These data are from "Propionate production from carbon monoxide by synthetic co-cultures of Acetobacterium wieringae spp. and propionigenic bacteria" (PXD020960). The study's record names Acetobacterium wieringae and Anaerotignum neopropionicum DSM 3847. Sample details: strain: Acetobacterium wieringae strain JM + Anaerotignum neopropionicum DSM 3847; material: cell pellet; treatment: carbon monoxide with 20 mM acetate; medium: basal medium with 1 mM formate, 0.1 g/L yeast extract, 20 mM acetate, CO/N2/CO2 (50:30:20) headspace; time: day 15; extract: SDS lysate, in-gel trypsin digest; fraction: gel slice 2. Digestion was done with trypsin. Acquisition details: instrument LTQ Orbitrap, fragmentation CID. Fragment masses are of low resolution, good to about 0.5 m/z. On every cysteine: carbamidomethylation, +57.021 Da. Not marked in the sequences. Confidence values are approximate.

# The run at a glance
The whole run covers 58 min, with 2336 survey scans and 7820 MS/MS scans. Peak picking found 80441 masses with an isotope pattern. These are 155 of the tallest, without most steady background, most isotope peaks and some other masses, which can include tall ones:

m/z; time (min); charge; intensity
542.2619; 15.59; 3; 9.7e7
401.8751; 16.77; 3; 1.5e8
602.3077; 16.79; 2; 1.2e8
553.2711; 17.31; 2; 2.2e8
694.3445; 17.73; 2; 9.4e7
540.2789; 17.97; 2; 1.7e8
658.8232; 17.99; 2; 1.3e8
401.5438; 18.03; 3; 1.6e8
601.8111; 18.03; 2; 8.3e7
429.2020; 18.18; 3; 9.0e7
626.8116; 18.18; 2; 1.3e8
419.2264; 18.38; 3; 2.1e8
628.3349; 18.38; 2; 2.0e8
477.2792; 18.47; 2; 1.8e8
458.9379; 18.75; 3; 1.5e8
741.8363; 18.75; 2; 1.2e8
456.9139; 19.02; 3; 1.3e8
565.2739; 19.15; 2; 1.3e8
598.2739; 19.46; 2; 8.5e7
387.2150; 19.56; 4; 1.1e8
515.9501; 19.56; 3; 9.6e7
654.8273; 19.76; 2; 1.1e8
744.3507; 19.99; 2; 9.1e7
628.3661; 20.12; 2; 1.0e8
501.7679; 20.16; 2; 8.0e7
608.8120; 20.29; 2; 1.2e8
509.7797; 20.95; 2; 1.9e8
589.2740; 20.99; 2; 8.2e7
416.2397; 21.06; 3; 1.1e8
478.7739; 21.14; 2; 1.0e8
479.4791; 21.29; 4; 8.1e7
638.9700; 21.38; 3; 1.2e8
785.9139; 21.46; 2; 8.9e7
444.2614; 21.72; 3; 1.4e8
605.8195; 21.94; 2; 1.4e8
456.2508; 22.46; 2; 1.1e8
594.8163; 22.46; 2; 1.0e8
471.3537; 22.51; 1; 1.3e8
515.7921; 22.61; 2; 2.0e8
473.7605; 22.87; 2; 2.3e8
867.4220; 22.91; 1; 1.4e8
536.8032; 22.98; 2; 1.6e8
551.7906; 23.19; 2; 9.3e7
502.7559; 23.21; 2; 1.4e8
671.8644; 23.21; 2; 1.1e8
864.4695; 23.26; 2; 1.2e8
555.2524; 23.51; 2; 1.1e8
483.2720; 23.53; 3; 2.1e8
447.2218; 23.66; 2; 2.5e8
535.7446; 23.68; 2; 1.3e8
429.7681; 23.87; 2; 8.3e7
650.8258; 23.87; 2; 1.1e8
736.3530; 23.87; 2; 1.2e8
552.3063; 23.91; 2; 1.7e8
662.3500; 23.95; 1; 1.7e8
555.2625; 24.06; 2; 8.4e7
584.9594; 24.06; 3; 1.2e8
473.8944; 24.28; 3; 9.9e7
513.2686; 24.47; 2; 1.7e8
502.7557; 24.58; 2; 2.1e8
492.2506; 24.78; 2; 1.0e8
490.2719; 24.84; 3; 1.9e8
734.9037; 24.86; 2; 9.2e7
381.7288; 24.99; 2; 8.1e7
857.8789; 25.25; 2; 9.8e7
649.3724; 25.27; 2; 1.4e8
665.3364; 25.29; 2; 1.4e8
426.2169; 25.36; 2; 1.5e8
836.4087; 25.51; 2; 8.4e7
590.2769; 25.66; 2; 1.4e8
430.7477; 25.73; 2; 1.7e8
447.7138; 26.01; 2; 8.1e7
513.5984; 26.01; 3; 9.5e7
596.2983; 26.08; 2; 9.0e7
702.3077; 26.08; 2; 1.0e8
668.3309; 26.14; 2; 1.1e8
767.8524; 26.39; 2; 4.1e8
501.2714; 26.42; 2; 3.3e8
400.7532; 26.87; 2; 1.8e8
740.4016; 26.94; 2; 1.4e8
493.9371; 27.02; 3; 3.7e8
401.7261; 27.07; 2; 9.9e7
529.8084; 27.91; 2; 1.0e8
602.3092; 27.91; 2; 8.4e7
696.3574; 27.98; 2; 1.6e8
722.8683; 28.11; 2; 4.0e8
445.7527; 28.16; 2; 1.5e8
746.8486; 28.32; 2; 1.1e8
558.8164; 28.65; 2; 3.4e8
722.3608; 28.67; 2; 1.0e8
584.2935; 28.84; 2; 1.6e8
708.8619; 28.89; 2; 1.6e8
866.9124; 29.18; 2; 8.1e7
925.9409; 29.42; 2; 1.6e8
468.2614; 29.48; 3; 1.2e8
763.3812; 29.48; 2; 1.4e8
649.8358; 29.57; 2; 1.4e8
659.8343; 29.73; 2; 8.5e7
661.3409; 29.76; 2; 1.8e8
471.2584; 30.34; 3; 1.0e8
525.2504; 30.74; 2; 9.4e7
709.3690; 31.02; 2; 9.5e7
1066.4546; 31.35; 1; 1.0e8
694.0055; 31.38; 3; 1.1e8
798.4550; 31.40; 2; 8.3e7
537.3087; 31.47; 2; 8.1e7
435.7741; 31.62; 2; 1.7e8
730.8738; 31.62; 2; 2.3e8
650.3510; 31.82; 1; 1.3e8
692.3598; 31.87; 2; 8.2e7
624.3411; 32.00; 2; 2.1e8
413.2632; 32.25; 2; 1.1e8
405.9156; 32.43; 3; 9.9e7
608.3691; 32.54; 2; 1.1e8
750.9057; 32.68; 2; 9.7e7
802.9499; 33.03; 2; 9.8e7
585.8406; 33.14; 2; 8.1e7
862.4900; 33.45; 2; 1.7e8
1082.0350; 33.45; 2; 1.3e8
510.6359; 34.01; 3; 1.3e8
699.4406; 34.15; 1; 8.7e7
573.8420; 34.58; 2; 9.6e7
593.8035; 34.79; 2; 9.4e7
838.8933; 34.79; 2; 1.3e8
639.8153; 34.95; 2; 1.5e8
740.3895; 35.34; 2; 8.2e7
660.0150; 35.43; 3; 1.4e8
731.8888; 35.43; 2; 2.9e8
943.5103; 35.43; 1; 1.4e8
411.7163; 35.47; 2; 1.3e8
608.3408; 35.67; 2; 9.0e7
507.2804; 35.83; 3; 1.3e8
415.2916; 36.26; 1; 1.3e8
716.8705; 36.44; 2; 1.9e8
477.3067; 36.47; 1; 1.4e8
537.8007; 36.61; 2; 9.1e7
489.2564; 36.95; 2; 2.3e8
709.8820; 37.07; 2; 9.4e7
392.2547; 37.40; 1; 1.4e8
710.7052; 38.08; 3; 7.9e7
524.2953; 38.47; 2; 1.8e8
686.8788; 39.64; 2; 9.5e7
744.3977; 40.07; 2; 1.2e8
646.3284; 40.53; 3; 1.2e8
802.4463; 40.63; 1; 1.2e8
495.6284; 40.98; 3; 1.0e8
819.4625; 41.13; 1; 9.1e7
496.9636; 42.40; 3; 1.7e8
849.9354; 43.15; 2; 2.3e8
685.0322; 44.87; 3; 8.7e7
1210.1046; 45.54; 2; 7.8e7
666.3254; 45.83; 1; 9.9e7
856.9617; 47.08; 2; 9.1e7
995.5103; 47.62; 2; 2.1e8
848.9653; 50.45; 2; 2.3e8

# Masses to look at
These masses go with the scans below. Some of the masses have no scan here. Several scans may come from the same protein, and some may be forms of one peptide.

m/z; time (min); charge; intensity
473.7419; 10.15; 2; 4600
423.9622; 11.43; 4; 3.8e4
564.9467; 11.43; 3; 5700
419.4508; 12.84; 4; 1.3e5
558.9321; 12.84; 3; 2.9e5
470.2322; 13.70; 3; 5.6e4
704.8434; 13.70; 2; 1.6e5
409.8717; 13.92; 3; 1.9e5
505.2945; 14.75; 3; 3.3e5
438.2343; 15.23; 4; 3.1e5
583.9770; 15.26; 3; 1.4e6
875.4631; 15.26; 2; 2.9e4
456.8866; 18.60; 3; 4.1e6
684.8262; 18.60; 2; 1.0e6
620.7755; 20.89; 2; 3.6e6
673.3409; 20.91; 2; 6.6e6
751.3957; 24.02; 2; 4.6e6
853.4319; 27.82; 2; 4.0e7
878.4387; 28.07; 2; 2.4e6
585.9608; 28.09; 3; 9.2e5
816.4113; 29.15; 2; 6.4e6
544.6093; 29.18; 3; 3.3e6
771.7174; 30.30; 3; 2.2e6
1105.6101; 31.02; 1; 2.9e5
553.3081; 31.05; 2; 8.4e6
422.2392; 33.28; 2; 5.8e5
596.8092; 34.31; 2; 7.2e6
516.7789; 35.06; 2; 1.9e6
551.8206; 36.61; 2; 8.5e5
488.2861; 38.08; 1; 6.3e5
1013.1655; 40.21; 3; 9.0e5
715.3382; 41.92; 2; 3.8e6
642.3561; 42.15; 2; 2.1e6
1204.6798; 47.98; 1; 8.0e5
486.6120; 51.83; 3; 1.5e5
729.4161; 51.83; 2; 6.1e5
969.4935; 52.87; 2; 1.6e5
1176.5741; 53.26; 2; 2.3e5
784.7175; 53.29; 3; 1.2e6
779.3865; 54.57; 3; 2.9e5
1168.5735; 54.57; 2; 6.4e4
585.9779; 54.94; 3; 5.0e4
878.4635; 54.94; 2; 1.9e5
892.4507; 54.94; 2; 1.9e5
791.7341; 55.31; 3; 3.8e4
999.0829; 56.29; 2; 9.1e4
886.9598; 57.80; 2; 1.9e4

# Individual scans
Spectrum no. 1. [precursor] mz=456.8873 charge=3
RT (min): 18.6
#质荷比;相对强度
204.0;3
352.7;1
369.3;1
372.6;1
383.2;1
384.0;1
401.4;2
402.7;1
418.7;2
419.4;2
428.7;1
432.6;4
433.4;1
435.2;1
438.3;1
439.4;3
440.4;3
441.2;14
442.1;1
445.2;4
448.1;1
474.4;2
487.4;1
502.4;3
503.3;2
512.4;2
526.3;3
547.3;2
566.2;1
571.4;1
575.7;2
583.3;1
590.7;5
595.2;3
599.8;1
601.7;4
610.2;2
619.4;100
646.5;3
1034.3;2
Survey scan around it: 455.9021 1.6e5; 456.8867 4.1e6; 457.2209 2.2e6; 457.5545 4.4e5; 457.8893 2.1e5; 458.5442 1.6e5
Fragment assignments: 204.0 = y2, 646.5 = y6, 526.3 = y9²⁺, 590.7 = y10²⁺, 619.4 = y11²⁺, 595.2 = b5
Putative IDs:
#1 MGENYKVDVEGK - 0.99
From: Chaperone protein DnaK (dnaK, A0A136WDK1, Anaerotignum neopropionicum)

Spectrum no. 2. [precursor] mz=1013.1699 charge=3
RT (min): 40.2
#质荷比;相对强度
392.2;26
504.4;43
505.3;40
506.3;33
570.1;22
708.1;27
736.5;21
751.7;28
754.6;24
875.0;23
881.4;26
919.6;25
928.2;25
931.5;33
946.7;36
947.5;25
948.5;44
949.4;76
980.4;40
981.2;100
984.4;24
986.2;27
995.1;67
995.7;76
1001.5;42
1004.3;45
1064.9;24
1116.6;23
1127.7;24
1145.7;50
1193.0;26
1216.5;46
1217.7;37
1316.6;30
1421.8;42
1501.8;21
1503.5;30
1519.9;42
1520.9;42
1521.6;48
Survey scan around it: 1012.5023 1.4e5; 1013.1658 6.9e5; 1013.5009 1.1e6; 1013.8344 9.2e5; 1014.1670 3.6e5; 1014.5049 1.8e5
Fragment assignments: -
Putative IDs: no reliable match

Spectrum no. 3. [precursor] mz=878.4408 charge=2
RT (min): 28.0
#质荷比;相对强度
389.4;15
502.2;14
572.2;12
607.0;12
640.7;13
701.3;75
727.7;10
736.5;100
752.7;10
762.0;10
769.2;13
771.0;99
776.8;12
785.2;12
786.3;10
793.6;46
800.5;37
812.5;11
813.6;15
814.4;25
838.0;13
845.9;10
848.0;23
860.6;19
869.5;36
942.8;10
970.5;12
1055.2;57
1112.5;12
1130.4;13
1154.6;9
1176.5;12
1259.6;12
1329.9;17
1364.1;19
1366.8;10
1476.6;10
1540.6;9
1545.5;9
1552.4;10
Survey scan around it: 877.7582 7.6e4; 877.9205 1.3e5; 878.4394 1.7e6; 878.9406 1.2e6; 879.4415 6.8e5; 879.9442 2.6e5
Fragment assignments: 389.4 = y4, 502.2 = y5, 701.3 = y8, 800.5 = y9, 970.5 = y11, 1130.4 = y12, 1259.6 = y13, 736.5 = y15²⁺, 793.6 = y16²⁺, 1055.2 = b10, 1112.5 = b11, 1552.4 = b16, 769.2 = b7-NH3, 869.5 = precursor-H2O²⁺
Putative IDs:
#1 GINPDECVAVGAAIQGGK - 0.99
From: Chaperone protein DnaK (dnaK, A0A136WDK1, Anaerotignum neopropionicum)

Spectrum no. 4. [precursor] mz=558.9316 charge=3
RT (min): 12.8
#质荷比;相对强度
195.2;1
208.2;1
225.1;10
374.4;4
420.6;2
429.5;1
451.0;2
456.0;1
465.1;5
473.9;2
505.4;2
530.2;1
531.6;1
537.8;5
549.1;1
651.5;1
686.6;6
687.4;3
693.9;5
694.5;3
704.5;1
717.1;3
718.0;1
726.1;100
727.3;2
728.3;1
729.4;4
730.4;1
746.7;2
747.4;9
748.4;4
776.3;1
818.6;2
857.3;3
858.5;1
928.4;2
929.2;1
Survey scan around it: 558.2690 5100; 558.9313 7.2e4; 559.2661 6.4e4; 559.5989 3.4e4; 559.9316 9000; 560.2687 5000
Fragment assignments: 747.4 = y6, 473.9 = y8²⁺, 726.1 = y12²⁺, 225.1 = b2, 857.3 = b7, 717.1 = y12-H2O²⁺, 748.4 = y6 M+1, 858.5 = b7 M+1
Putative IDs:
#1 SHPEYDQAPEM(ox)VKK - 0.99
From: ATPase family associated with various cellular activities (AAA) (CLNEO_26830, A0A136WBT8, Anaerotignum neopropionicum)

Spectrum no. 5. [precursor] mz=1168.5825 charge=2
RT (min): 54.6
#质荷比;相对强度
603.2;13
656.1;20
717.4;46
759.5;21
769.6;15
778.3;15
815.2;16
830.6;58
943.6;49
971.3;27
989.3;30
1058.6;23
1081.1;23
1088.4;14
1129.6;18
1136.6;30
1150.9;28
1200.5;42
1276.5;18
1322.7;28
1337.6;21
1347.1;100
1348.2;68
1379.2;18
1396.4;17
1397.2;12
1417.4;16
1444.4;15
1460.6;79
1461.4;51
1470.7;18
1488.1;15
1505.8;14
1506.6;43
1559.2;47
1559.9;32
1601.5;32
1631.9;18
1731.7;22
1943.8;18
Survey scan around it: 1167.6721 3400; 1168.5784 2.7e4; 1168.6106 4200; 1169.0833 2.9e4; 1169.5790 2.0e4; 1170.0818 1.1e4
Fragment assignments: 603.2 = y5, 717.4 = y6, 830.6 = y7, 943.6 = y8, 1129.6 = y10, 1200.5 = y11, 1460.6 = y13, 1559.9 = y14, 1731.7 = y16, 989.3 = b10, 1136.6 = b11, 1322.7 = b13, 1506.6 = b15, 1058.6 = y20-H2O²⁺, 759.5 = b8-H2O, 971.3 = b10-H2O, 1943.8 = b19-H2O, 1461.4 = y13 M+1
Putative IDs:
#1 MASADETAVIM(ox)ADALLNDLDLK - 0.90
From: Dihydroxyacetone kinase subunit DhaK (FXB42_14125, A0A5D0WIP3, Acetobacterium wieringae)

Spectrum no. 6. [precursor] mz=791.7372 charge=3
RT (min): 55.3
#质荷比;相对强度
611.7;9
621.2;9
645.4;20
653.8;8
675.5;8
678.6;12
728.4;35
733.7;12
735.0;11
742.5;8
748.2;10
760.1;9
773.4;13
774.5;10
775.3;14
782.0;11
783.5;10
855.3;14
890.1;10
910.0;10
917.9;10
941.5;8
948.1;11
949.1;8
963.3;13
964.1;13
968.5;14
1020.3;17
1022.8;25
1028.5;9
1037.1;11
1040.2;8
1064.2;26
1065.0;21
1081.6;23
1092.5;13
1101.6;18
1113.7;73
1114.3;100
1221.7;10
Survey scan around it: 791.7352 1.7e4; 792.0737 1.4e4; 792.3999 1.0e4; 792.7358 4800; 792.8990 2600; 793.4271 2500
Fragment assignments: 1092.5 = y10, 1221.7 = y11, 611.7 = y11²⁺, 760.1 = y14²⁺, 742.5 = b7, 855.3 = b8, 968.5 = b9, 1081.6 = b10, 1114.3 = b21²⁺
Putative IDs:
#1 STLPDDLLIIAEDDEGEVMAVK - 0.90
From: Aminodeoxychorismate/anthranilate synthase component II (FXB42_02540, A0A5D0WWY9, Acetobacterium wieringae)

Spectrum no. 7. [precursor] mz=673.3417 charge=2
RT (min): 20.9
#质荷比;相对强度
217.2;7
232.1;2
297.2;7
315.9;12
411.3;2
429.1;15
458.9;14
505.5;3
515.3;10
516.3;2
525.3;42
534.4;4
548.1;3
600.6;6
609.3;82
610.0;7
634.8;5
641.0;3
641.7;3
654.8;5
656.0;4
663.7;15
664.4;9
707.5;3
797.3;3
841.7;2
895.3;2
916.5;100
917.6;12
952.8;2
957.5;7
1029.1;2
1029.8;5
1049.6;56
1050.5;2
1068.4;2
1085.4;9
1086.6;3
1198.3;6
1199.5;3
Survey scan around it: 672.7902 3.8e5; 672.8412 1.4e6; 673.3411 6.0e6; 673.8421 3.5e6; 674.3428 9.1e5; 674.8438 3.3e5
Fragment assignments: 707.5 = y6, 895.3 = y8, 1049.6 = y10, 525.3 = y10²⁺, 609.3 = y12²⁺, 297.2 = b4, 664.4 = precursor-H2O²⁺, 1050.5 = y10 M+1
Putative IDs:
#1 GAPAPGSTENAFVK - 0.90
From: Glycosyl hydrolase family 98 putative carbohydrate-binding module domain-containing protein (FXB42_00115, A0A5D0WUU6, Acetobacterium wieringae)

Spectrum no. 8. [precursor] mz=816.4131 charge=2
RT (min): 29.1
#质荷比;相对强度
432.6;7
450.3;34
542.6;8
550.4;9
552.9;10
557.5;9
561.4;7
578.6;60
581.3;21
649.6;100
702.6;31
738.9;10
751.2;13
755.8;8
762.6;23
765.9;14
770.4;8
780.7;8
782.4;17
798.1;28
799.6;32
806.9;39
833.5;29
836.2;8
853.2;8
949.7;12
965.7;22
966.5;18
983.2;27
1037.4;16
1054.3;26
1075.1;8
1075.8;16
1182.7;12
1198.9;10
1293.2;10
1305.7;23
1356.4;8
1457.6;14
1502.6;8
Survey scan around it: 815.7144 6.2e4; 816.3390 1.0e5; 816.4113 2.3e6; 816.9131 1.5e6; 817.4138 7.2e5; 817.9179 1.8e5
Fragment assignments: 450.3 = y3, 578.6 = y4, 649.6 = y5, 762.6 = y6, 833.5 = y7, 1075.8 = y9, 1305.7 = y11, 557.5 = b5, 799.6 = b7, 1182.7 = b11, 1457.6 = b13, 432.6 = y3-H2O, 561.4 = y4-NH3, 782.4 = b7-NH3, 965.7 = b9-H2O, 806.9 = precursor-H2O²⁺
Putative IDs:
#1 INVDDNQALAQQFR - 0.99
From: Thioredoxin (trxA, A0A5D0WT58, Acetobacterium wieringae)

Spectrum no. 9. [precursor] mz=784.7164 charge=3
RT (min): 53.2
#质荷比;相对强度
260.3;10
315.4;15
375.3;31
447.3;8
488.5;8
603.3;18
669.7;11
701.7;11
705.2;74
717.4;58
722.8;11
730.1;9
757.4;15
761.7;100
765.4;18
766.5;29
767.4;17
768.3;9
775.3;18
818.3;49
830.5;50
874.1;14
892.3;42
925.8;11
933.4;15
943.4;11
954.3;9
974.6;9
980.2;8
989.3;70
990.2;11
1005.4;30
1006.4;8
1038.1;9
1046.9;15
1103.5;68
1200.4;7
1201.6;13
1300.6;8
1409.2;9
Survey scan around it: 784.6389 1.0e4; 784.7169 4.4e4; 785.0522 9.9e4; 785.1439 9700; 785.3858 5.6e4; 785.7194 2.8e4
Compared with scan 5, this peptide measures about 15.98 Da heavier. The peaks in common include scan 5's y5, y6, y7, y8 and y11. Moved by the same mass: that scan's b10 to 1005.4.
Fragment assignments: 260.3 = y2, 375.3 = y3, 488.5 = y4, 603.3 = y5, 717.4 = y6, 830.5 = y7, 943.4 = y8, 1200.4 = y11, 892.3 = b9, 1005.4 = b10, 669.7 = b13²⁺, 705.2 = b14²⁺, 761.7 = b15²⁺, 818.3 = b16²⁺, 989.3 = b19²⁺, 1046.9 = b20²⁺, 775.3 = b8-H2O, 1038.1 = b20-H2O²⁺, 1103.5 = b21²⁺ or y21²⁺, 1006.4 = b10 M+1
Putative IDs:
#1 M(ox)ASADETAVIM(ox)ADALLNDLDLK - 0.99
From: Dihydroxyacetone kinase subunit DhaK (FXB42_14125, A0A5D0WIP3, Acetobacterium wieringae)

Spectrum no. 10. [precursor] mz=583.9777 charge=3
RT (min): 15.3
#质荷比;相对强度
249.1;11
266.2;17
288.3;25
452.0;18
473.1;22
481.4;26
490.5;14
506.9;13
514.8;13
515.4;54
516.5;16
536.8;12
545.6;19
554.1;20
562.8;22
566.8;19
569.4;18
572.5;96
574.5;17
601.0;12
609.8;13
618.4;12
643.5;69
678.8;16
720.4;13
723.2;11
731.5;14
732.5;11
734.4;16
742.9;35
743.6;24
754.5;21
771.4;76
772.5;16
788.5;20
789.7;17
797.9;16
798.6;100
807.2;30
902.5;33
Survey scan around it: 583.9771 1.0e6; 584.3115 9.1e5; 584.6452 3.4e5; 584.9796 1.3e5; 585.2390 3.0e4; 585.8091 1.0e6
Fragment assignments: 288.3 = y2, 515.4 = y5, 643.5 = y6, 771.4 = y7, 902.5 = y8, 452.0 = y8²⁺, 678.8 = y12²⁺, 742.9 = y13²⁺, 807.2 = y14²⁺, 266.2 = b2, 720.4 = b6, 490.5 = b8²⁺, 618.4 = b10²⁺, 788.5 = b14²⁺, 754.5 = y7-NH3, 481.4 = b8-H2O²⁺, 723.2 = b13-H2O²⁺, 516.5 = y5 M+1, 772.5 = y7 M+1
Putative IDs:
#1 HQKPTQQMQQGGIIR - 0.99
From: Large ribosomal subunit protein uL24 (rplX, A0A1F2PKF2, Acetobacterium wieringae)

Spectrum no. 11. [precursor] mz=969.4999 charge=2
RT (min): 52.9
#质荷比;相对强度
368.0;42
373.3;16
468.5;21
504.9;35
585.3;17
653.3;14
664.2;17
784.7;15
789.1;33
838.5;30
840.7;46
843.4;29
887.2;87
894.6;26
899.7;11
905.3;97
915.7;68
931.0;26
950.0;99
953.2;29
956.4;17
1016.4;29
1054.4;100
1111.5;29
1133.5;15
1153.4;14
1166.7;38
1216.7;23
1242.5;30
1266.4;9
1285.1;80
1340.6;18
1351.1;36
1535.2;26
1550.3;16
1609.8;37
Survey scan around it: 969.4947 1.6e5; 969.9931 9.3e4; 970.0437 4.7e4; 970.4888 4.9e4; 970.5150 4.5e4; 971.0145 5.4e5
Fragment assignments: -
Putative IDs: no reliable match

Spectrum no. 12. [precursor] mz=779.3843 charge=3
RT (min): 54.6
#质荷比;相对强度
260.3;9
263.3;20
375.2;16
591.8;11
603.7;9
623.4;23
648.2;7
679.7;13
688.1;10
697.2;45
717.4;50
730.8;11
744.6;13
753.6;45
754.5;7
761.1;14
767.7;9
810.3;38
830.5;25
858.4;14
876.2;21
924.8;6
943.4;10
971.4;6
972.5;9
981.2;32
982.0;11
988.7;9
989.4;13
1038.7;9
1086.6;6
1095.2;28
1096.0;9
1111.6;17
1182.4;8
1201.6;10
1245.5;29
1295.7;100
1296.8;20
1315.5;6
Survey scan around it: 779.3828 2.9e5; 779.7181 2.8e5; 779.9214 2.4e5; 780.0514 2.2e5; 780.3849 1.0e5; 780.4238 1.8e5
The same neutral mass as scan 5, at another charge and at about the same time. The peaks in common include that scan's b10, y6, y7 and y8.
Fragment assignments: 260.3 = y2, 375.2 = y3, 717.4 = y6, 830.5 = y7, 943.4 = y8, 730.8 = y13²⁺, 988.7 = y18²⁺, 876.2 = b9, 989.4 = b10, 697.2 = b14²⁺, 753.6 = b15²⁺, 810.3 = b16²⁺, 924.8 = b18²⁺, 981.2 = b19²⁺, 1038.7 = b20²⁺, 1111.6 = y10-H2O, 591.8 = y11-H2O²⁺, 971.4 = b10-H2O, 972.5 = b19-H2O²⁺, 1086.6 = b21-H2O²⁺, 688.1 = b7-H2O or b14-H2O²⁺, 858.4 = b17-H2O²⁺ or b9-H2O
Putative IDs:
#1 MASADETAVIM(ox)ADALLNDLDLK - 0.90
From: Dihydroxyacetone kinase subunit DhaK (FXB42_14125, A0A5D0WIP3, Acetobacterium wieringae)

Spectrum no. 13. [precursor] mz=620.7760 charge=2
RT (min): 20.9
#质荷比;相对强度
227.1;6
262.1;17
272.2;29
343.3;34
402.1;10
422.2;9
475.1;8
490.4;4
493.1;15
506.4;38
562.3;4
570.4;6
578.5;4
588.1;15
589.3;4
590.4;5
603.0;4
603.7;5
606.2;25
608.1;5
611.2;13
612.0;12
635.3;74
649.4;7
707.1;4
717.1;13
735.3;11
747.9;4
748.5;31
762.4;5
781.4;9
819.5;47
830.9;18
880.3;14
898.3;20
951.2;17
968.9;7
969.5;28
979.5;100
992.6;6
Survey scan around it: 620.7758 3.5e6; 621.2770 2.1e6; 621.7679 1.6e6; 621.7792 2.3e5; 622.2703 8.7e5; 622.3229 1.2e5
Fragment assignments: 272.2 = y2, 343.3 = y3, 506.4 = y4, 635.3 = y5, 748.5 = y6, 819.5 = y7, 979.5 = y8, 490.4 = y8²⁺, 570.4 = y9²⁺, 262.1 = b2, 422.2 = b3, 493.1 = b4, 606.2 = b5, 735.3 = b6, 898.3 = b7, 969.5 = b8, 475.1 = b4-H2O, 880.3 = b7-H2O
Putative IDs:
#1 TCCAIEYAPR - 0.99
From: AB hydrolase superfamily protein YdjP (ydjP, A0A1F2PCB4, Acetobacterium wieringae)

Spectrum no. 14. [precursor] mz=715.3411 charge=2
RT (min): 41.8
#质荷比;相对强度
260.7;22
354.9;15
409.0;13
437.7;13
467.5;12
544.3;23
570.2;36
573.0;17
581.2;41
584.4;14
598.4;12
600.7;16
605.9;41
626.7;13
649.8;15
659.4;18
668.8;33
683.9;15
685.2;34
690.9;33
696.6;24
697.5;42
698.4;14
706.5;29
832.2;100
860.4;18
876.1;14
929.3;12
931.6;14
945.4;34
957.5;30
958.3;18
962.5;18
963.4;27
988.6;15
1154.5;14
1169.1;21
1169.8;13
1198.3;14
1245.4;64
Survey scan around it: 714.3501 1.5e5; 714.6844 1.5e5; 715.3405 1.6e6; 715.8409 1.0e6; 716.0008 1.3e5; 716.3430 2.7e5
Fragment assignments: 570.2 = y4, 685.2 = y5, 832.2 = y6, 945.4 = y7, 1245.4 = y10, 860.4 = b8, 1154.5 = b10, 581.2 = b6-NH3, 706.5 = precursor-H2O²⁺
Putative IDs:
#1 AIGNEIFDYMEK - 0.99
From: Glycosyl hydrolase family 98 putative carbohydrate-binding module domain-containing protein (FXB42_00115, A0A5D0WUU6, Acetobacterium wieringae)

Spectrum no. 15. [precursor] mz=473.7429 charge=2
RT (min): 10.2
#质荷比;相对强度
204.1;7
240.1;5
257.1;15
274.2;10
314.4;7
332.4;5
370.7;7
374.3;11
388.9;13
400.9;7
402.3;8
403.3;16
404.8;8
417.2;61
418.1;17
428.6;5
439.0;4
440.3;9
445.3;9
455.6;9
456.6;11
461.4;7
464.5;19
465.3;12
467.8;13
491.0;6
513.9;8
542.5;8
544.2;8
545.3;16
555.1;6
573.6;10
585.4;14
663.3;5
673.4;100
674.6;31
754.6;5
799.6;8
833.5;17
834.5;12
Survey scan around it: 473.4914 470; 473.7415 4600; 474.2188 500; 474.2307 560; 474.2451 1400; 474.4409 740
Fragment assignments: 204.1 = y2, 332.4 = y3, 403.3 = y4, 545.3 = y6, 673.4 = y8, 833.5 = y9, 417.2 = y9²⁺, 274.2 = b2, 402.3 = b4, 544.2 = b6, 314.4 = y3-H2O, 257.1 = b2-NH3, 374.3 = a4, 445.3 = a5, 674.6 = y8 M+1, 834.5 = y9 M+1
Putative IDs:
#1 ICGAAAAQGK - 0.99
From: Dihydroxyacetone kinase subunit DhaK (FXB42_14125, A0A5D0WIP3, Acetobacterium wieringae)

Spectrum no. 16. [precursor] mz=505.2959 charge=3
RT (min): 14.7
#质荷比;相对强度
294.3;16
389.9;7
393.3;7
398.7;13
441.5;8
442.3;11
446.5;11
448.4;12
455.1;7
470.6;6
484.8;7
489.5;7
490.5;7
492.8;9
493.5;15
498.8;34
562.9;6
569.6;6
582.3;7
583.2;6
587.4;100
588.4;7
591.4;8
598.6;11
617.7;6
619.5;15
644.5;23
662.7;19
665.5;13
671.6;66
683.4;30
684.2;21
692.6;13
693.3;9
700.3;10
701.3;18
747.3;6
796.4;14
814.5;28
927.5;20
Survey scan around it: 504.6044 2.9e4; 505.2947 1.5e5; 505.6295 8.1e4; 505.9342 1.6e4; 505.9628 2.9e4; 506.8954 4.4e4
Fragment assignments: 490.5 = y4, 587.4 = y5, 294.3 = y5²⁺, 700.3 = y6, 644.5 = y11²⁺, 701.3 = y12²⁺, 814.5 = b7, 927.5 = b8, 683.4 = y6-NH3, 796.4 = b7-H2O, 398.7 = b7-H2O²⁺, 588.4 = y5 M+1
Putative IDs:
#1 LIDRNTTIPTNKK - 0.95
From: Chaperone protein DnaK (dnaK, A0A136WDK1, Anaerotignum neopropionicum)

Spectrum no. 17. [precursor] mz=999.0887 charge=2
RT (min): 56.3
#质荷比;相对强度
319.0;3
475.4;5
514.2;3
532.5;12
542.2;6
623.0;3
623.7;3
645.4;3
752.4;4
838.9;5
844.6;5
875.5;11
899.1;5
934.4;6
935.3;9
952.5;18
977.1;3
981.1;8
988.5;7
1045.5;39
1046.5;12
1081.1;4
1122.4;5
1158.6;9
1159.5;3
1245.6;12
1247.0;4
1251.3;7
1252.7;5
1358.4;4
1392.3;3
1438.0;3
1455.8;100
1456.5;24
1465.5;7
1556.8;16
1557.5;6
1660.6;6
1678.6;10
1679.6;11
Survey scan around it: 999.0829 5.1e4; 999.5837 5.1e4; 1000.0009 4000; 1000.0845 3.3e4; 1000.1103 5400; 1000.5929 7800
Fragment assignments: 319.0 = y3, 475.4 = y5, 532.5 = y6, 645.4 = y7, 875.5 = y9, 988.5 = y10, 1045.5 = y11, 1158.6 = y12, 1245.6 = y13, 1455.8 = y15, 1556.8 = y16, 542.2 = b5, 752.4 = b7, 952.5 = b9, 1122.4 = b11, 1465.5 = b14, 934.4 = b9-H2O, 1046.5 = y11 M+1, 1159.5 = y12 M+1
Putative IDs:
#1 LLDVTPLSLGIETLGGVATK - 0.90
From: Chaperone protein DnaK (dnaK, A0A136WDK1, Anaerotignum neopropionicum)

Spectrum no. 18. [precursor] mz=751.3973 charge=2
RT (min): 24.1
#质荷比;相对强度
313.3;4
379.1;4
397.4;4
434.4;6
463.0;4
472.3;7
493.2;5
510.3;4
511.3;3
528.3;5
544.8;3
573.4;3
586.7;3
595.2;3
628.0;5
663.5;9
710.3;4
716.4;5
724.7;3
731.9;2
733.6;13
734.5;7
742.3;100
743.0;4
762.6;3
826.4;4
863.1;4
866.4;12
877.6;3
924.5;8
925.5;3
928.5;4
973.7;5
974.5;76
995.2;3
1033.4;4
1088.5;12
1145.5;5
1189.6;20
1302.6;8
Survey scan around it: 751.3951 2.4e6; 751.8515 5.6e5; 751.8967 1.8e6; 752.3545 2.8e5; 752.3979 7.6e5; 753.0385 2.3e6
Fragment assignments: 434.4 = y4, 762.6 = y7, 877.6 = y8, 974.5 = y9, 1088.5 = y10, 544.8 = y10²⁺, 1189.6 = y11, 1302.6 = y12, 313.3 = b3, 528.3 = b5, 397.4 = b4-NH3, 510.3 = b5-H2O, 826.4 = a8, 742.3 = precursor-H2O²⁺
Putative IDs:
#1 QAITNPDNTISSIK - 0.99
From: Chaperone protein DnaK (dnaK, A0A136WDK1, Anaerotignum neopropionicum)

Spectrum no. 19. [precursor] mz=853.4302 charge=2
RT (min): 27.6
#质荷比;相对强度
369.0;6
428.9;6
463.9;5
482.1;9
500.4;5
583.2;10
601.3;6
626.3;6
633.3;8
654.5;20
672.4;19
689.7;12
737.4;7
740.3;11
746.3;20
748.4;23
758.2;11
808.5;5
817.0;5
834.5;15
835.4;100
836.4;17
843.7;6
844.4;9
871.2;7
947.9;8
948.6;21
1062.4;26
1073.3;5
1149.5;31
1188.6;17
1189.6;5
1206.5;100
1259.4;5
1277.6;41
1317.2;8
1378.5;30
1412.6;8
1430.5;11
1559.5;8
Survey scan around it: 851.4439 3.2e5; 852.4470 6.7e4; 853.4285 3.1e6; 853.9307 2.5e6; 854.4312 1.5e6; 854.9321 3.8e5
Fragment assignments: 633.3 = y5, 748.4 = y6, 835.4 = y7, 948.6 = y8, 1062.4 = y9, 1149.5 = y10, 1206.5 = y11, 1277.6 = y12, 1378.5 = y13, 689.7 = y13²⁺, 746.3 = y14²⁺, 500.4 = b5, 758.2 = b8, 871.2 = b9, 1073.3 = b11, 1188.6 = b12, 1430.5 = b14, 1559.5 = b15, 1259.4 = y12-H2O, 737.4 = y14-H2O²⁺, 482.1 = b5-H2O, 626.3 = b7-H2O, 740.3 = b8-H2O, 1412.6 = b14-H2O, 844.4 = precursor-H2O²⁺, 836.4 = y7 M+1
Putative IDs:
#1 ITITAGSNLSDDEIEK - 0.99
From: Chaperone protein DnaK (dnaK, A0A136WDK1, Anaerotignum neopropionicum)

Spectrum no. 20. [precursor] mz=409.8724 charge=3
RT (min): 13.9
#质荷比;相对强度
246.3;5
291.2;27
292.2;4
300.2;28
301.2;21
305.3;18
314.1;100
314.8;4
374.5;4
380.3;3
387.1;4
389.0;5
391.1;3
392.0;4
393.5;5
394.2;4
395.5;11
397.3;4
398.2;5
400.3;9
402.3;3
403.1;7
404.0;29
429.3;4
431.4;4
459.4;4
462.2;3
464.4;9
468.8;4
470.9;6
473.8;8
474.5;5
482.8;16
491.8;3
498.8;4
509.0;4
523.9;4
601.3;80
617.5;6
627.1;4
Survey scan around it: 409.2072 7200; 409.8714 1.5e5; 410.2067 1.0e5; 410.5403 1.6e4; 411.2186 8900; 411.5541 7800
Fragment assignments: 246.3 = y2, 601.3 = y5, 400.3 = y7²⁺, 464.4 = y8²⁺, 429.3 = b3, 314.1 = b5²⁺, 305.3 = b5-H2O²⁺, 482.8 = b8-H2O²⁺, 404.0 = precursor-H2O³⁺
Putative IDs:
#1 YHQPTPEEVK - 0.55
From: AB hydrolase superfamily protein YdjP (ydjP, A0A1F2PCB4, Acetobacterium wieringae), if the peptide is right

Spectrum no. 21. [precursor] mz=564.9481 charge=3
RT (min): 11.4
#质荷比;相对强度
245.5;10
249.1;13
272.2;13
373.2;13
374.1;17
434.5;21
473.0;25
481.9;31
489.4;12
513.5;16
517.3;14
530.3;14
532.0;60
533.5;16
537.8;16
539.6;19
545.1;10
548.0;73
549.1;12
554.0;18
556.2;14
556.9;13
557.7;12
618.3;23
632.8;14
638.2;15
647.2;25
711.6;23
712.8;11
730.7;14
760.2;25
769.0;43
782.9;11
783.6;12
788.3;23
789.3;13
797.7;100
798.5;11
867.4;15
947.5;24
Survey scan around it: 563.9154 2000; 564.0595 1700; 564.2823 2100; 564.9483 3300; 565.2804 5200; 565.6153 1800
Fragment assignments: 517.3 = y5, 618.3 = y6, 481.9 = y9²⁺, 539.6 = y10²⁺, 647.2 = y12²⁺, 711.6 = y13²⁺, 769.0 = y14²⁺, 797.7 = y15²⁺, 532.0 = y15³⁺, 272.2 = b3, 947.5 = b9
Putative IDs:
#1 VGDESKDTDKTGEALK - 0.99
From: DUF4430 domain-containing protein (FXB42_11870, A0A5D0WJI3, Acetobacterium wieringae)

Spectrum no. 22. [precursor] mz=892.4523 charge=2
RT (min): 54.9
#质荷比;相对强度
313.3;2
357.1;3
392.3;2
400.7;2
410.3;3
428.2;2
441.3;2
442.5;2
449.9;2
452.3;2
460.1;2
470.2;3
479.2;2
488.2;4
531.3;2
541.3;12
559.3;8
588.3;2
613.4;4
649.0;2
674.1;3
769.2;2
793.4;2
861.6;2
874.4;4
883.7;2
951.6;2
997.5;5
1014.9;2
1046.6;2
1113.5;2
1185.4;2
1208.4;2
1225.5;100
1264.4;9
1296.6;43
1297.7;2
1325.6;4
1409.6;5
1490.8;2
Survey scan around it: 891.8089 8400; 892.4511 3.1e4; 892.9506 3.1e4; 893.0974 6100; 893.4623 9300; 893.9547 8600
Fragment assignments: 997.5 = y8, 1225.5 = y10, 613.4 = y10²⁺, 1296.6 = y11, 1409.6 = y12, 488.2 = b5, 559.3 = b6, 1490.8 = b14, 357.1 = b4-H2O, 470.2 = b5-H2O, 541.3 = b6-H2O, 1325.6 = b13-H2O, 531.3 = a6, 1297.7 = y11 M+1
Putative IDs:
#1 TGTDIAPMNELSLFFK - 0.90
From: Prephenate dehydrogenase (CLNEO_13270, A0A136WFL9, Anaerotignum neopropionicum)

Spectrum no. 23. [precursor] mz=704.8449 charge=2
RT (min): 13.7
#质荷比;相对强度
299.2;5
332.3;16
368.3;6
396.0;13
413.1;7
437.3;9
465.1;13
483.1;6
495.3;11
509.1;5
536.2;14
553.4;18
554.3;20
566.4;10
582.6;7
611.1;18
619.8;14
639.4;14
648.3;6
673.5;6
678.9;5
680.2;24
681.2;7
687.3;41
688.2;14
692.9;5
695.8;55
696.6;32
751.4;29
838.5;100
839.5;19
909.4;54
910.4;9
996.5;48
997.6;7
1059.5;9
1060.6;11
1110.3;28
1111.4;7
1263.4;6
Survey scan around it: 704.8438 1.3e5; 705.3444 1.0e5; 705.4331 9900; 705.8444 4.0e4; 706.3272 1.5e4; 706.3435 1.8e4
Fragment assignments: 332.3 = y3, 495.3 = y4, 566.4 = y5, 680.2 = y6, 751.4 = y7, 838.5 = y8, 909.4 = y9, 996.5 = y10, 1110.3 = y11, 619.8 = y13²⁺, 648.3 = y14²⁺, 299.2 = b4, 413.1 = b5, 611.1 = y13-H2O²⁺, 639.4 = y14-H2O²⁺, 396.0 = b5-NH3, 483.1 = b6-NH3, 553.4 = b7-H2O, 554.3 = b7-NH3, 1059.5 = b12-H2O, 1060.6 = b12-NH3, 695.8 = precursor-H2O²⁺, 681.2 = y6 M+1, 839.5 = y8 M+1, 910.4 = y9 M+1, 997.6 = y10 M+1, 1111.4 = y11 M+1
Putative IDs:
#1 IGGANSASANAYGQK - 0.99
From: DUF4430 domain-containing protein (FXB42_11870, A0A5D0WJI3, Acetobacterium wieringae)

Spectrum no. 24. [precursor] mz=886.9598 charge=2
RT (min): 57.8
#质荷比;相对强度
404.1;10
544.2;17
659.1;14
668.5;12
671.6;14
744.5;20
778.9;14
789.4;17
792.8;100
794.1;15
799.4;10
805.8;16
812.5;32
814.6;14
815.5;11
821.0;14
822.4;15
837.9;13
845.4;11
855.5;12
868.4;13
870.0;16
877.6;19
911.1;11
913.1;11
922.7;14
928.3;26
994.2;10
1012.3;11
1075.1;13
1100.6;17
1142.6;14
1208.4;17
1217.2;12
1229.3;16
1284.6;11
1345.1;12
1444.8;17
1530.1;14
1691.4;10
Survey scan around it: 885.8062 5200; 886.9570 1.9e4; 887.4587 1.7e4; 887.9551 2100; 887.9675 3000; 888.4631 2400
Fragment assignments: 544.2 = y5, 744.5 = y7, 845.4 = y8, 1284.6 = y12, 928.3 = b8, 1100.6 = b10, 1229.3 = b11, 1012.3 = b9-NH3
Putative IDs:
#1 FINNPDNITAELLEGL - 0.90
From: Dihydroxyacetone kinase subunit DhaK (FXB42_14125, A0A5D0WIP3, Acetobacterium wieringae)

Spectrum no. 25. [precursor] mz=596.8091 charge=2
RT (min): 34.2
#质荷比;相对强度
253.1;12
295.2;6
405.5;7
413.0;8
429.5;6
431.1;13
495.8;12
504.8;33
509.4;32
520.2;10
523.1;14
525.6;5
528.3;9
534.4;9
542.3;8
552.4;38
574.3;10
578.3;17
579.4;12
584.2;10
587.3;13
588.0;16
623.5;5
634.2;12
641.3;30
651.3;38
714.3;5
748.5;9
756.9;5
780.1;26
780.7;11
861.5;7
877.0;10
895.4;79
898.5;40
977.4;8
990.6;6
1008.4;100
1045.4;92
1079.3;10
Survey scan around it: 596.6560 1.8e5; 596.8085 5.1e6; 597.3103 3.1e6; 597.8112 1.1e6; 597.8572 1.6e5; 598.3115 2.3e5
Fragment assignments: 295.2 = y2, 552.4 = y4, 651.3 = y5, 895.4 = y7, 1008.4 = y8, 504.8 = y8²⁺, 1079.3 = y9, 413.0 = b4, 542.3 = b5, 641.3 = b6, 898.5 = b8, 1045.4 = b9, 634.2 = y5-NH3, 990.6 = y8-H2O, 495.8 = y8-H2O²⁺, 623.5 = b6-H2O, 588.0 = precursor-H2O²⁺
Putative IDs:
#1 LAIDEVKEFE - 0.99
From: Prephenate dehydrogenase (CLNEO_13270, A0A136WFL9, Anaerotignum neopropionicum)

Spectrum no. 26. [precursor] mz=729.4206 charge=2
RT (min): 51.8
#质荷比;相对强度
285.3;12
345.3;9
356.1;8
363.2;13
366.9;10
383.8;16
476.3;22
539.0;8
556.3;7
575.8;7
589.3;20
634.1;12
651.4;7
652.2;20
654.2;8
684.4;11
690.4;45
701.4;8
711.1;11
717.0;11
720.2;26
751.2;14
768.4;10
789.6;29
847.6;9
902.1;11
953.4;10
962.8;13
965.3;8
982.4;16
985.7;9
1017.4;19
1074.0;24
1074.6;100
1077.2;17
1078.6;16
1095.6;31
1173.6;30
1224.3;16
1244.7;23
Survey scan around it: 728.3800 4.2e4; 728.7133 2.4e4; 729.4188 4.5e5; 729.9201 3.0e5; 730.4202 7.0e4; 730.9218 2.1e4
Fragment assignments: 363.2 = y3, 476.3 = y4, 589.3 = y5, 690.4 = y6, 789.6 = y7, 1017.4 = y9, 1074.6 = y10, 1173.6 = y11, 1244.7 = y12, 285.3 = b3, 556.3 = b6, 768.4 = b8, 982.4 = b10, 1095.6 = b11, 539.0 = b6-NH3, 651.4 = b7-H2O, 652.2 = b7-NH3, 1078.6 = b11-NH3, 356.1 = a4, 720.2 = precursor-H2O²⁺
Putative IDs:
#1 VNAVGDLVTLIESK - 0.90
From: Acyl carrier protein (acpP_1, A0A136WC21, Anaerotignum neopropionicum)

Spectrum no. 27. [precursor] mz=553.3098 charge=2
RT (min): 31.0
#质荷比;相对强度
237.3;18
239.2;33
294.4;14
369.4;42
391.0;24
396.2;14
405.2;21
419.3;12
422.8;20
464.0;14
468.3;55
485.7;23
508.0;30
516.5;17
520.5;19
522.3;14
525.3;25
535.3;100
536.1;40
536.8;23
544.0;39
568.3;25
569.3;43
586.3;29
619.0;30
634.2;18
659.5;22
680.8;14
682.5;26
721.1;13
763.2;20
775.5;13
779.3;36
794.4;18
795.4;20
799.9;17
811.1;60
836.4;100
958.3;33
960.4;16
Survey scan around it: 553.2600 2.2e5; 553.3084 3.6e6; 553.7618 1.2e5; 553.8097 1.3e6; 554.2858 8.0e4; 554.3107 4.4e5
Fragment assignments: 779.3 = y6, 836.4 = y7, 468.3 = y8²⁺, 586.3 = b6, 405.2 = y3-H2O, 568.3 = b6-H2O, 544.0 = precursor-H2O²⁺
Putative IDs:
#1 GLVGCVPLYK - 0.99
From: Dihydroxyacetone kinase subunit DhaK (FXB42_14125, A0A5D0WIP3, Acetobacterium wieringae)

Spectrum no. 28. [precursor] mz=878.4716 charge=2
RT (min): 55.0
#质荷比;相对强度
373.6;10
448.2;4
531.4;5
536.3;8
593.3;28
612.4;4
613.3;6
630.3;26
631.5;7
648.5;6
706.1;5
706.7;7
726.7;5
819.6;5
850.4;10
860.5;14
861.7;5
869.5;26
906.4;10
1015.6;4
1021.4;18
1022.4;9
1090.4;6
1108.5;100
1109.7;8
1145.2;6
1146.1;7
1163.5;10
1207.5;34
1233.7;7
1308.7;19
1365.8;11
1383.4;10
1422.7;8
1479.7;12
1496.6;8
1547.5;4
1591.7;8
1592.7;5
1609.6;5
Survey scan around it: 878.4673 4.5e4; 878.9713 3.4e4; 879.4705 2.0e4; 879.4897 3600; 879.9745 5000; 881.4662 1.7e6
Fragment assignments: 536.3 = y4, 593.3 = y5, 819.6 = y7, 906.4 = y8, 1021.4 = y9, 1108.5 = y10, 1207.5 = y11, 1308.7 = y12, 1422.7 = y13, 448.2 = b4, 850.4 = b8, 1163.5 = b11, 1383.4 = b13, 1496.6 = b14, 1609.6 = b15, 1090.4 = y10-H2O, 630.3 = b6-H2O, 1479.7 = b14-NH3, 869.5 = precursor-H2O²⁺, 1022.4 = y9 M+1
Putative IDs:
#1 FGENTVSDSLLGYLLK - 0.90
From: Glycosyl hydrolase family 98 putative carbohydrate-binding module domain-containing protein (FXB42_00115, A0A5D0WUU6, Acetobacterium wieringae)

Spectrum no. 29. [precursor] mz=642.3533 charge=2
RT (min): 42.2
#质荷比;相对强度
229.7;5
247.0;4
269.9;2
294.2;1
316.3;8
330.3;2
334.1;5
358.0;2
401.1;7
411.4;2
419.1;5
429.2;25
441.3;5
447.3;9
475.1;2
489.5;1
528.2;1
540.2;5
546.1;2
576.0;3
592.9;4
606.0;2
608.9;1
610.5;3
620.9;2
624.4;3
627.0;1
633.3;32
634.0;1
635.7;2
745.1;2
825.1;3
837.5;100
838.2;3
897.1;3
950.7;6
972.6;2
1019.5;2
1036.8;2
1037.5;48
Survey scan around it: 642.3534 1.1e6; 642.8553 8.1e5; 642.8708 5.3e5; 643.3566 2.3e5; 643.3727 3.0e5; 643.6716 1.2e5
Fragment assignments: 294.2 = y2, 441.3 = y3, 540.2 = y4, 837.5 = y7, 950.7 = y8, 1037.5 = y9, 592.9 = y10²⁺, 247.0 = b2, 334.1 = b3, 447.3 = b4, 1019.5 = y9-H2O, 316.3 = b3-H2O, 429.2 = b4-H2O, 972.6 = b9-H2O, 633.3 = precursor-H2O²⁺
Putative IDs:
#1 VM(ox)SIPTVVFFK - 0.90
From: Thioredoxin (trxA, A0A5D0WT58, Acetobacterium wieringae)

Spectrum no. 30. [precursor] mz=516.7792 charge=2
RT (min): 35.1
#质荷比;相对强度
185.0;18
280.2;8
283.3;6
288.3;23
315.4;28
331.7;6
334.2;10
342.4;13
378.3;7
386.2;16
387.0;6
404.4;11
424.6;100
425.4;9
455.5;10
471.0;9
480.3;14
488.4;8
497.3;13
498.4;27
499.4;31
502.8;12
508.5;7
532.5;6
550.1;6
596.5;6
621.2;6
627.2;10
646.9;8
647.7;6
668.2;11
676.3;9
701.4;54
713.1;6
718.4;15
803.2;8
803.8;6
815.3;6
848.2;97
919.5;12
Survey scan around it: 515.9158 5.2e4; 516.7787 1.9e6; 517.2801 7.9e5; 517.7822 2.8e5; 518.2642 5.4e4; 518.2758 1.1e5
Fragment assignments: 315.4 = y3, 386.2 = y4, 701.4 = y6, 848.2 = y7, 424.6 = y7²⁺, 919.5 = y8, 185.0 = b2, 718.4 = b6, 815.3 = b7, 497.3 = y5-H2O, 342.4 = y6-H2O²⁺
Putative IDs:
#1 LAFWEAPAK - 0.99
From: Dihydroxyacetone kinase subunit DhaK (FXB42_14125, A0A5D0WIP3, Acetobacterium wieringae)

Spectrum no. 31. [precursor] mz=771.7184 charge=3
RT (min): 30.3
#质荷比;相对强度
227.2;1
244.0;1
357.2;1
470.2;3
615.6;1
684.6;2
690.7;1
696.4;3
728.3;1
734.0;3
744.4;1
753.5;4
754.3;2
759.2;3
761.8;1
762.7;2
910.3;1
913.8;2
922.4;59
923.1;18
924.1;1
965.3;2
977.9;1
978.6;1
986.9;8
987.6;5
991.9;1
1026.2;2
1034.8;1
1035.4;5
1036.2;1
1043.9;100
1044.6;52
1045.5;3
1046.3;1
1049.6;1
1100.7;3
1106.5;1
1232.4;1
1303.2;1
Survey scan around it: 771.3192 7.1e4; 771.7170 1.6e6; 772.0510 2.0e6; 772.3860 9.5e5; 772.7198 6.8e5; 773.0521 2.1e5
Fragment assignments: 922.4 = y17²⁺, 986.9 = y18²⁺, 1043.9 = y19²⁺, 696.4 = y19³⁺, 1100.7 = y20²⁺, 734.0 = y20³⁺, 470.2 = b4
Putative IDs:
#1 IINEPTSAALAYGLDNEHEQK - 0.90
From: Chaperone protein DnaK (dnaK, A0A136WDK1, Anaerotignum neopropionicum)

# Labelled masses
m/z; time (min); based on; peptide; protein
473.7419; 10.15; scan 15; ICGAAAAQGK; Dihydroxyacetone kinase subunit DhaK (A0A5D0WIP3)
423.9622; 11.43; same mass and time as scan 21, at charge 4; VGDESKDTDKTGEALK; DUF4430 domain-containing protein (A0A5D0WJI3)
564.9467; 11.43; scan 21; VGDESKDTDKTGEALK; DUF4430 domain-containing protein (A0A5D0WJI3)
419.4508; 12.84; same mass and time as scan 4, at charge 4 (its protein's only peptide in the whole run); SHPEYDQAPEM(ox)VKK; ATPase family associated with various cellular activities (AAA) (A0A136WBT8) (rests on one peptide)
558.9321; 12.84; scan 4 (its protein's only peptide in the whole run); SHPEYDQAPEM(ox)VKK; ATPase family associated with various cellular activities (AAA) (A0A136WBT8) (rests on one peptide)
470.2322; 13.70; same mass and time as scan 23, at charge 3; IGGANSASANAYGQK; DUF4430 domain-containing protein (A0A5D0WJI3)
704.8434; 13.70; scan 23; IGGANSASANAYGQK; DUF4430 domain-containing protein (A0A5D0WJI3)
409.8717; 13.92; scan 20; YHQPTPEEVK (uncertain); ydjP, if the peptide is right
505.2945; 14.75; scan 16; LIDRNTTIPTNKK; dnaK
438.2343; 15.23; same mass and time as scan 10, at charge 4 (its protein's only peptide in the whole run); HQKPTQQMQQGGIIR; rplX (rests on one peptide)
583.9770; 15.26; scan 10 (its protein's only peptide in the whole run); HQKPTQQMQQGGIIR; rplX (rests on one peptide)
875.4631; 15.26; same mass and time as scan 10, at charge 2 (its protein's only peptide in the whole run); HQKPTQQMQQGGIIR; rplX (rests on one peptide)
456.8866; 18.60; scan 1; MGENYKVDVEGK; dnaK
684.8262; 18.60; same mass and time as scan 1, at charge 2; MGENYKVDVEGK; dnaK
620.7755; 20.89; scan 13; TCCAIEYAPR; ydjP
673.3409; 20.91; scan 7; GAPAPGSTENAFVK; Glycosyl hydrolase family 98 putative carbohydrate-binding module domain-containing protein (A0A5D0WUU6)
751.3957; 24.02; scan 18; QAITNPDNTISSIK; dnaK
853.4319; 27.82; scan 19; ITITAGSNLSDDEIEK; dnaK
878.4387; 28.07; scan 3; GINPDECVAVGAAIQGGK; dnaK
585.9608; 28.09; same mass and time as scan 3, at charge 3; GINPDECVAVGAAIQGGK; dnaK
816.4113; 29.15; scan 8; INVDDNQALAQQFR; trxA
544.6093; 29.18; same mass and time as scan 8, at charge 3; INVDDNQALAQQFR; trxA
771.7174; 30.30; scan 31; IINEPTSAALAYGLDNEHEQK; dnaK
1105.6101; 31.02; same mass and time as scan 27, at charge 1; GLVGCVPLYK; Dihydroxyacetone kinase subunit DhaK (A0A5D0WIP3)
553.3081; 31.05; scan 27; GLVGCVPLYK; Dihydroxyacetone kinase subunit DhaK (A0A5D0WIP3)
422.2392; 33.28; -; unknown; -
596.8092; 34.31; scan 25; LAIDEVKEFE; Prephenate dehydrogenase (A0A136WFL9)
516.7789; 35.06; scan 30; LAFWEAPAK; Dihydroxyacetone kinase subunit DhaK (A0A5D0WIP3)
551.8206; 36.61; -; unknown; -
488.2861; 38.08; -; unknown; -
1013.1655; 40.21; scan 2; unknown; -
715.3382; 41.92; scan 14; AIGNEIFDYMEK; Glycosyl hydrolase family 98 putative carbohydrate-binding module domain-containing protein (A0A5D0WUU6)
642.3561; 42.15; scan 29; VM(ox)SIPTVVFFK; trxA
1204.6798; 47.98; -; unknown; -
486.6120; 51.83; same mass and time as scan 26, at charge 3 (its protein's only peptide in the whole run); VNAVGDLVTLIESK; Acyl carrier protein (A0A136WC21) (rests on one peptide)
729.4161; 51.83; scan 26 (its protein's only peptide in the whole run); VNAVGDLVTLIESK; Acyl carrier protein (A0A136WC21) (rests on one peptide)
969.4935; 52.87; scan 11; unknown; -
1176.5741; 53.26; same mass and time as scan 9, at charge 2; M(ox)ASADETAVIM(ox)ADALLNDLDLK; Dihydroxyacetone kinase subunit DhaK (A0A5D0WIP3)
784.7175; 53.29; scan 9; M(ox)ASADETAVIM(ox)ADALLNDLDLK; Dihydroxyacetone kinase subunit DhaK (A0A5D0WIP3)
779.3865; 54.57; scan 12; MASADETAVIM(ox)ADALLNDLDLK; Dihydroxyacetone kinase subunit DhaK (A0A5D0WIP3)
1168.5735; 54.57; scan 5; MASADETAVIM(ox)ADALLNDLDLK; Dihydroxyacetone kinase subunit DhaK (A0A5D0WIP3)
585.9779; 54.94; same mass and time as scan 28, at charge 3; FGENTVSDSLLGYLLK; Glycosyl hydrolase family 98 putative carbohydrate-binding module domain-containing protein (A0A5D0WUU6)
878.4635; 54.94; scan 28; FGENTVSDSLLGYLLK; Glycosyl hydrolase family 98 putative carbohydrate-binding module domain-containing protein (A0A5D0WUU6)
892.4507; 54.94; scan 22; TGTDIAPMNELSLFFK; Prephenate dehydrogenase (A0A136WFL9)
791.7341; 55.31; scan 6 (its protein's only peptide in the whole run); STLPDDLLIIAEDDEGEVMAVK; Aminodeoxychorismate/anthranilate synthase component II (A0A5D0WWY9) (rests on one peptide)
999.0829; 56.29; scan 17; LLDVTPLSLGIETLGGVATK; dnaK
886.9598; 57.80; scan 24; FINNPDNITAELLEGL; Dihydroxyacetone kinase subunit DhaK (A0A5D0WIP3)

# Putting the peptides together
- Scans 1, 3, 16, 17, 18, 19 and 31: 7 peptides of Chaperone protein DnaK (dnaK, A0A136WDK1, Anaerotignum neopropionicum). These scans cover residues 57-70, 73-84, 144-164, 335-352, 364-396 and 472-487 of its 610 residues.
- Scans 5, 9, 12, 15, 24, 27 and 30: 5 peptides of Dihydroxyacetone kinase subunit DhaK (FXB42_14125, A0A5D0WIP3, Acetobacterium wieringae). These scans cover residues 6-21, 151-170, 230-251 and 318-326 of its 332 residues.
- Scans 7, 14 and 28: 3 peptides of Glycosyl hydrolase family 98 putative carbohydrate-binding module domain-containing protein (FXB42_00115, A0A5D0WUU6, Acetobacterium wieringae). These scans cover residues 335-346, 551-566 and 753-766 of its 766 residues.
- Scans 8 and 29: 2 peptides of Thioredoxin (trxA, A0A5D0WT58, Acetobacterium wieringae). These scans cover residues 60-84 of its 108 residues.
- Scans 21 and 23: 2 peptides of DUF4430 domain-containing protein (FXB42_11870, A0A5D0WJI3, Acetobacterium wieringae). These scans cover residues 1680-1694 and 1987-2002 of its 2414 residues.
- Scans 22 and 25: 2 peptides of Prephenate dehydrogenase (CLNEO_13270, A0A136WFL9, Anaerotignum neopropionicum). These scans cover residues 145-160 and 273-282 of its 282 residues.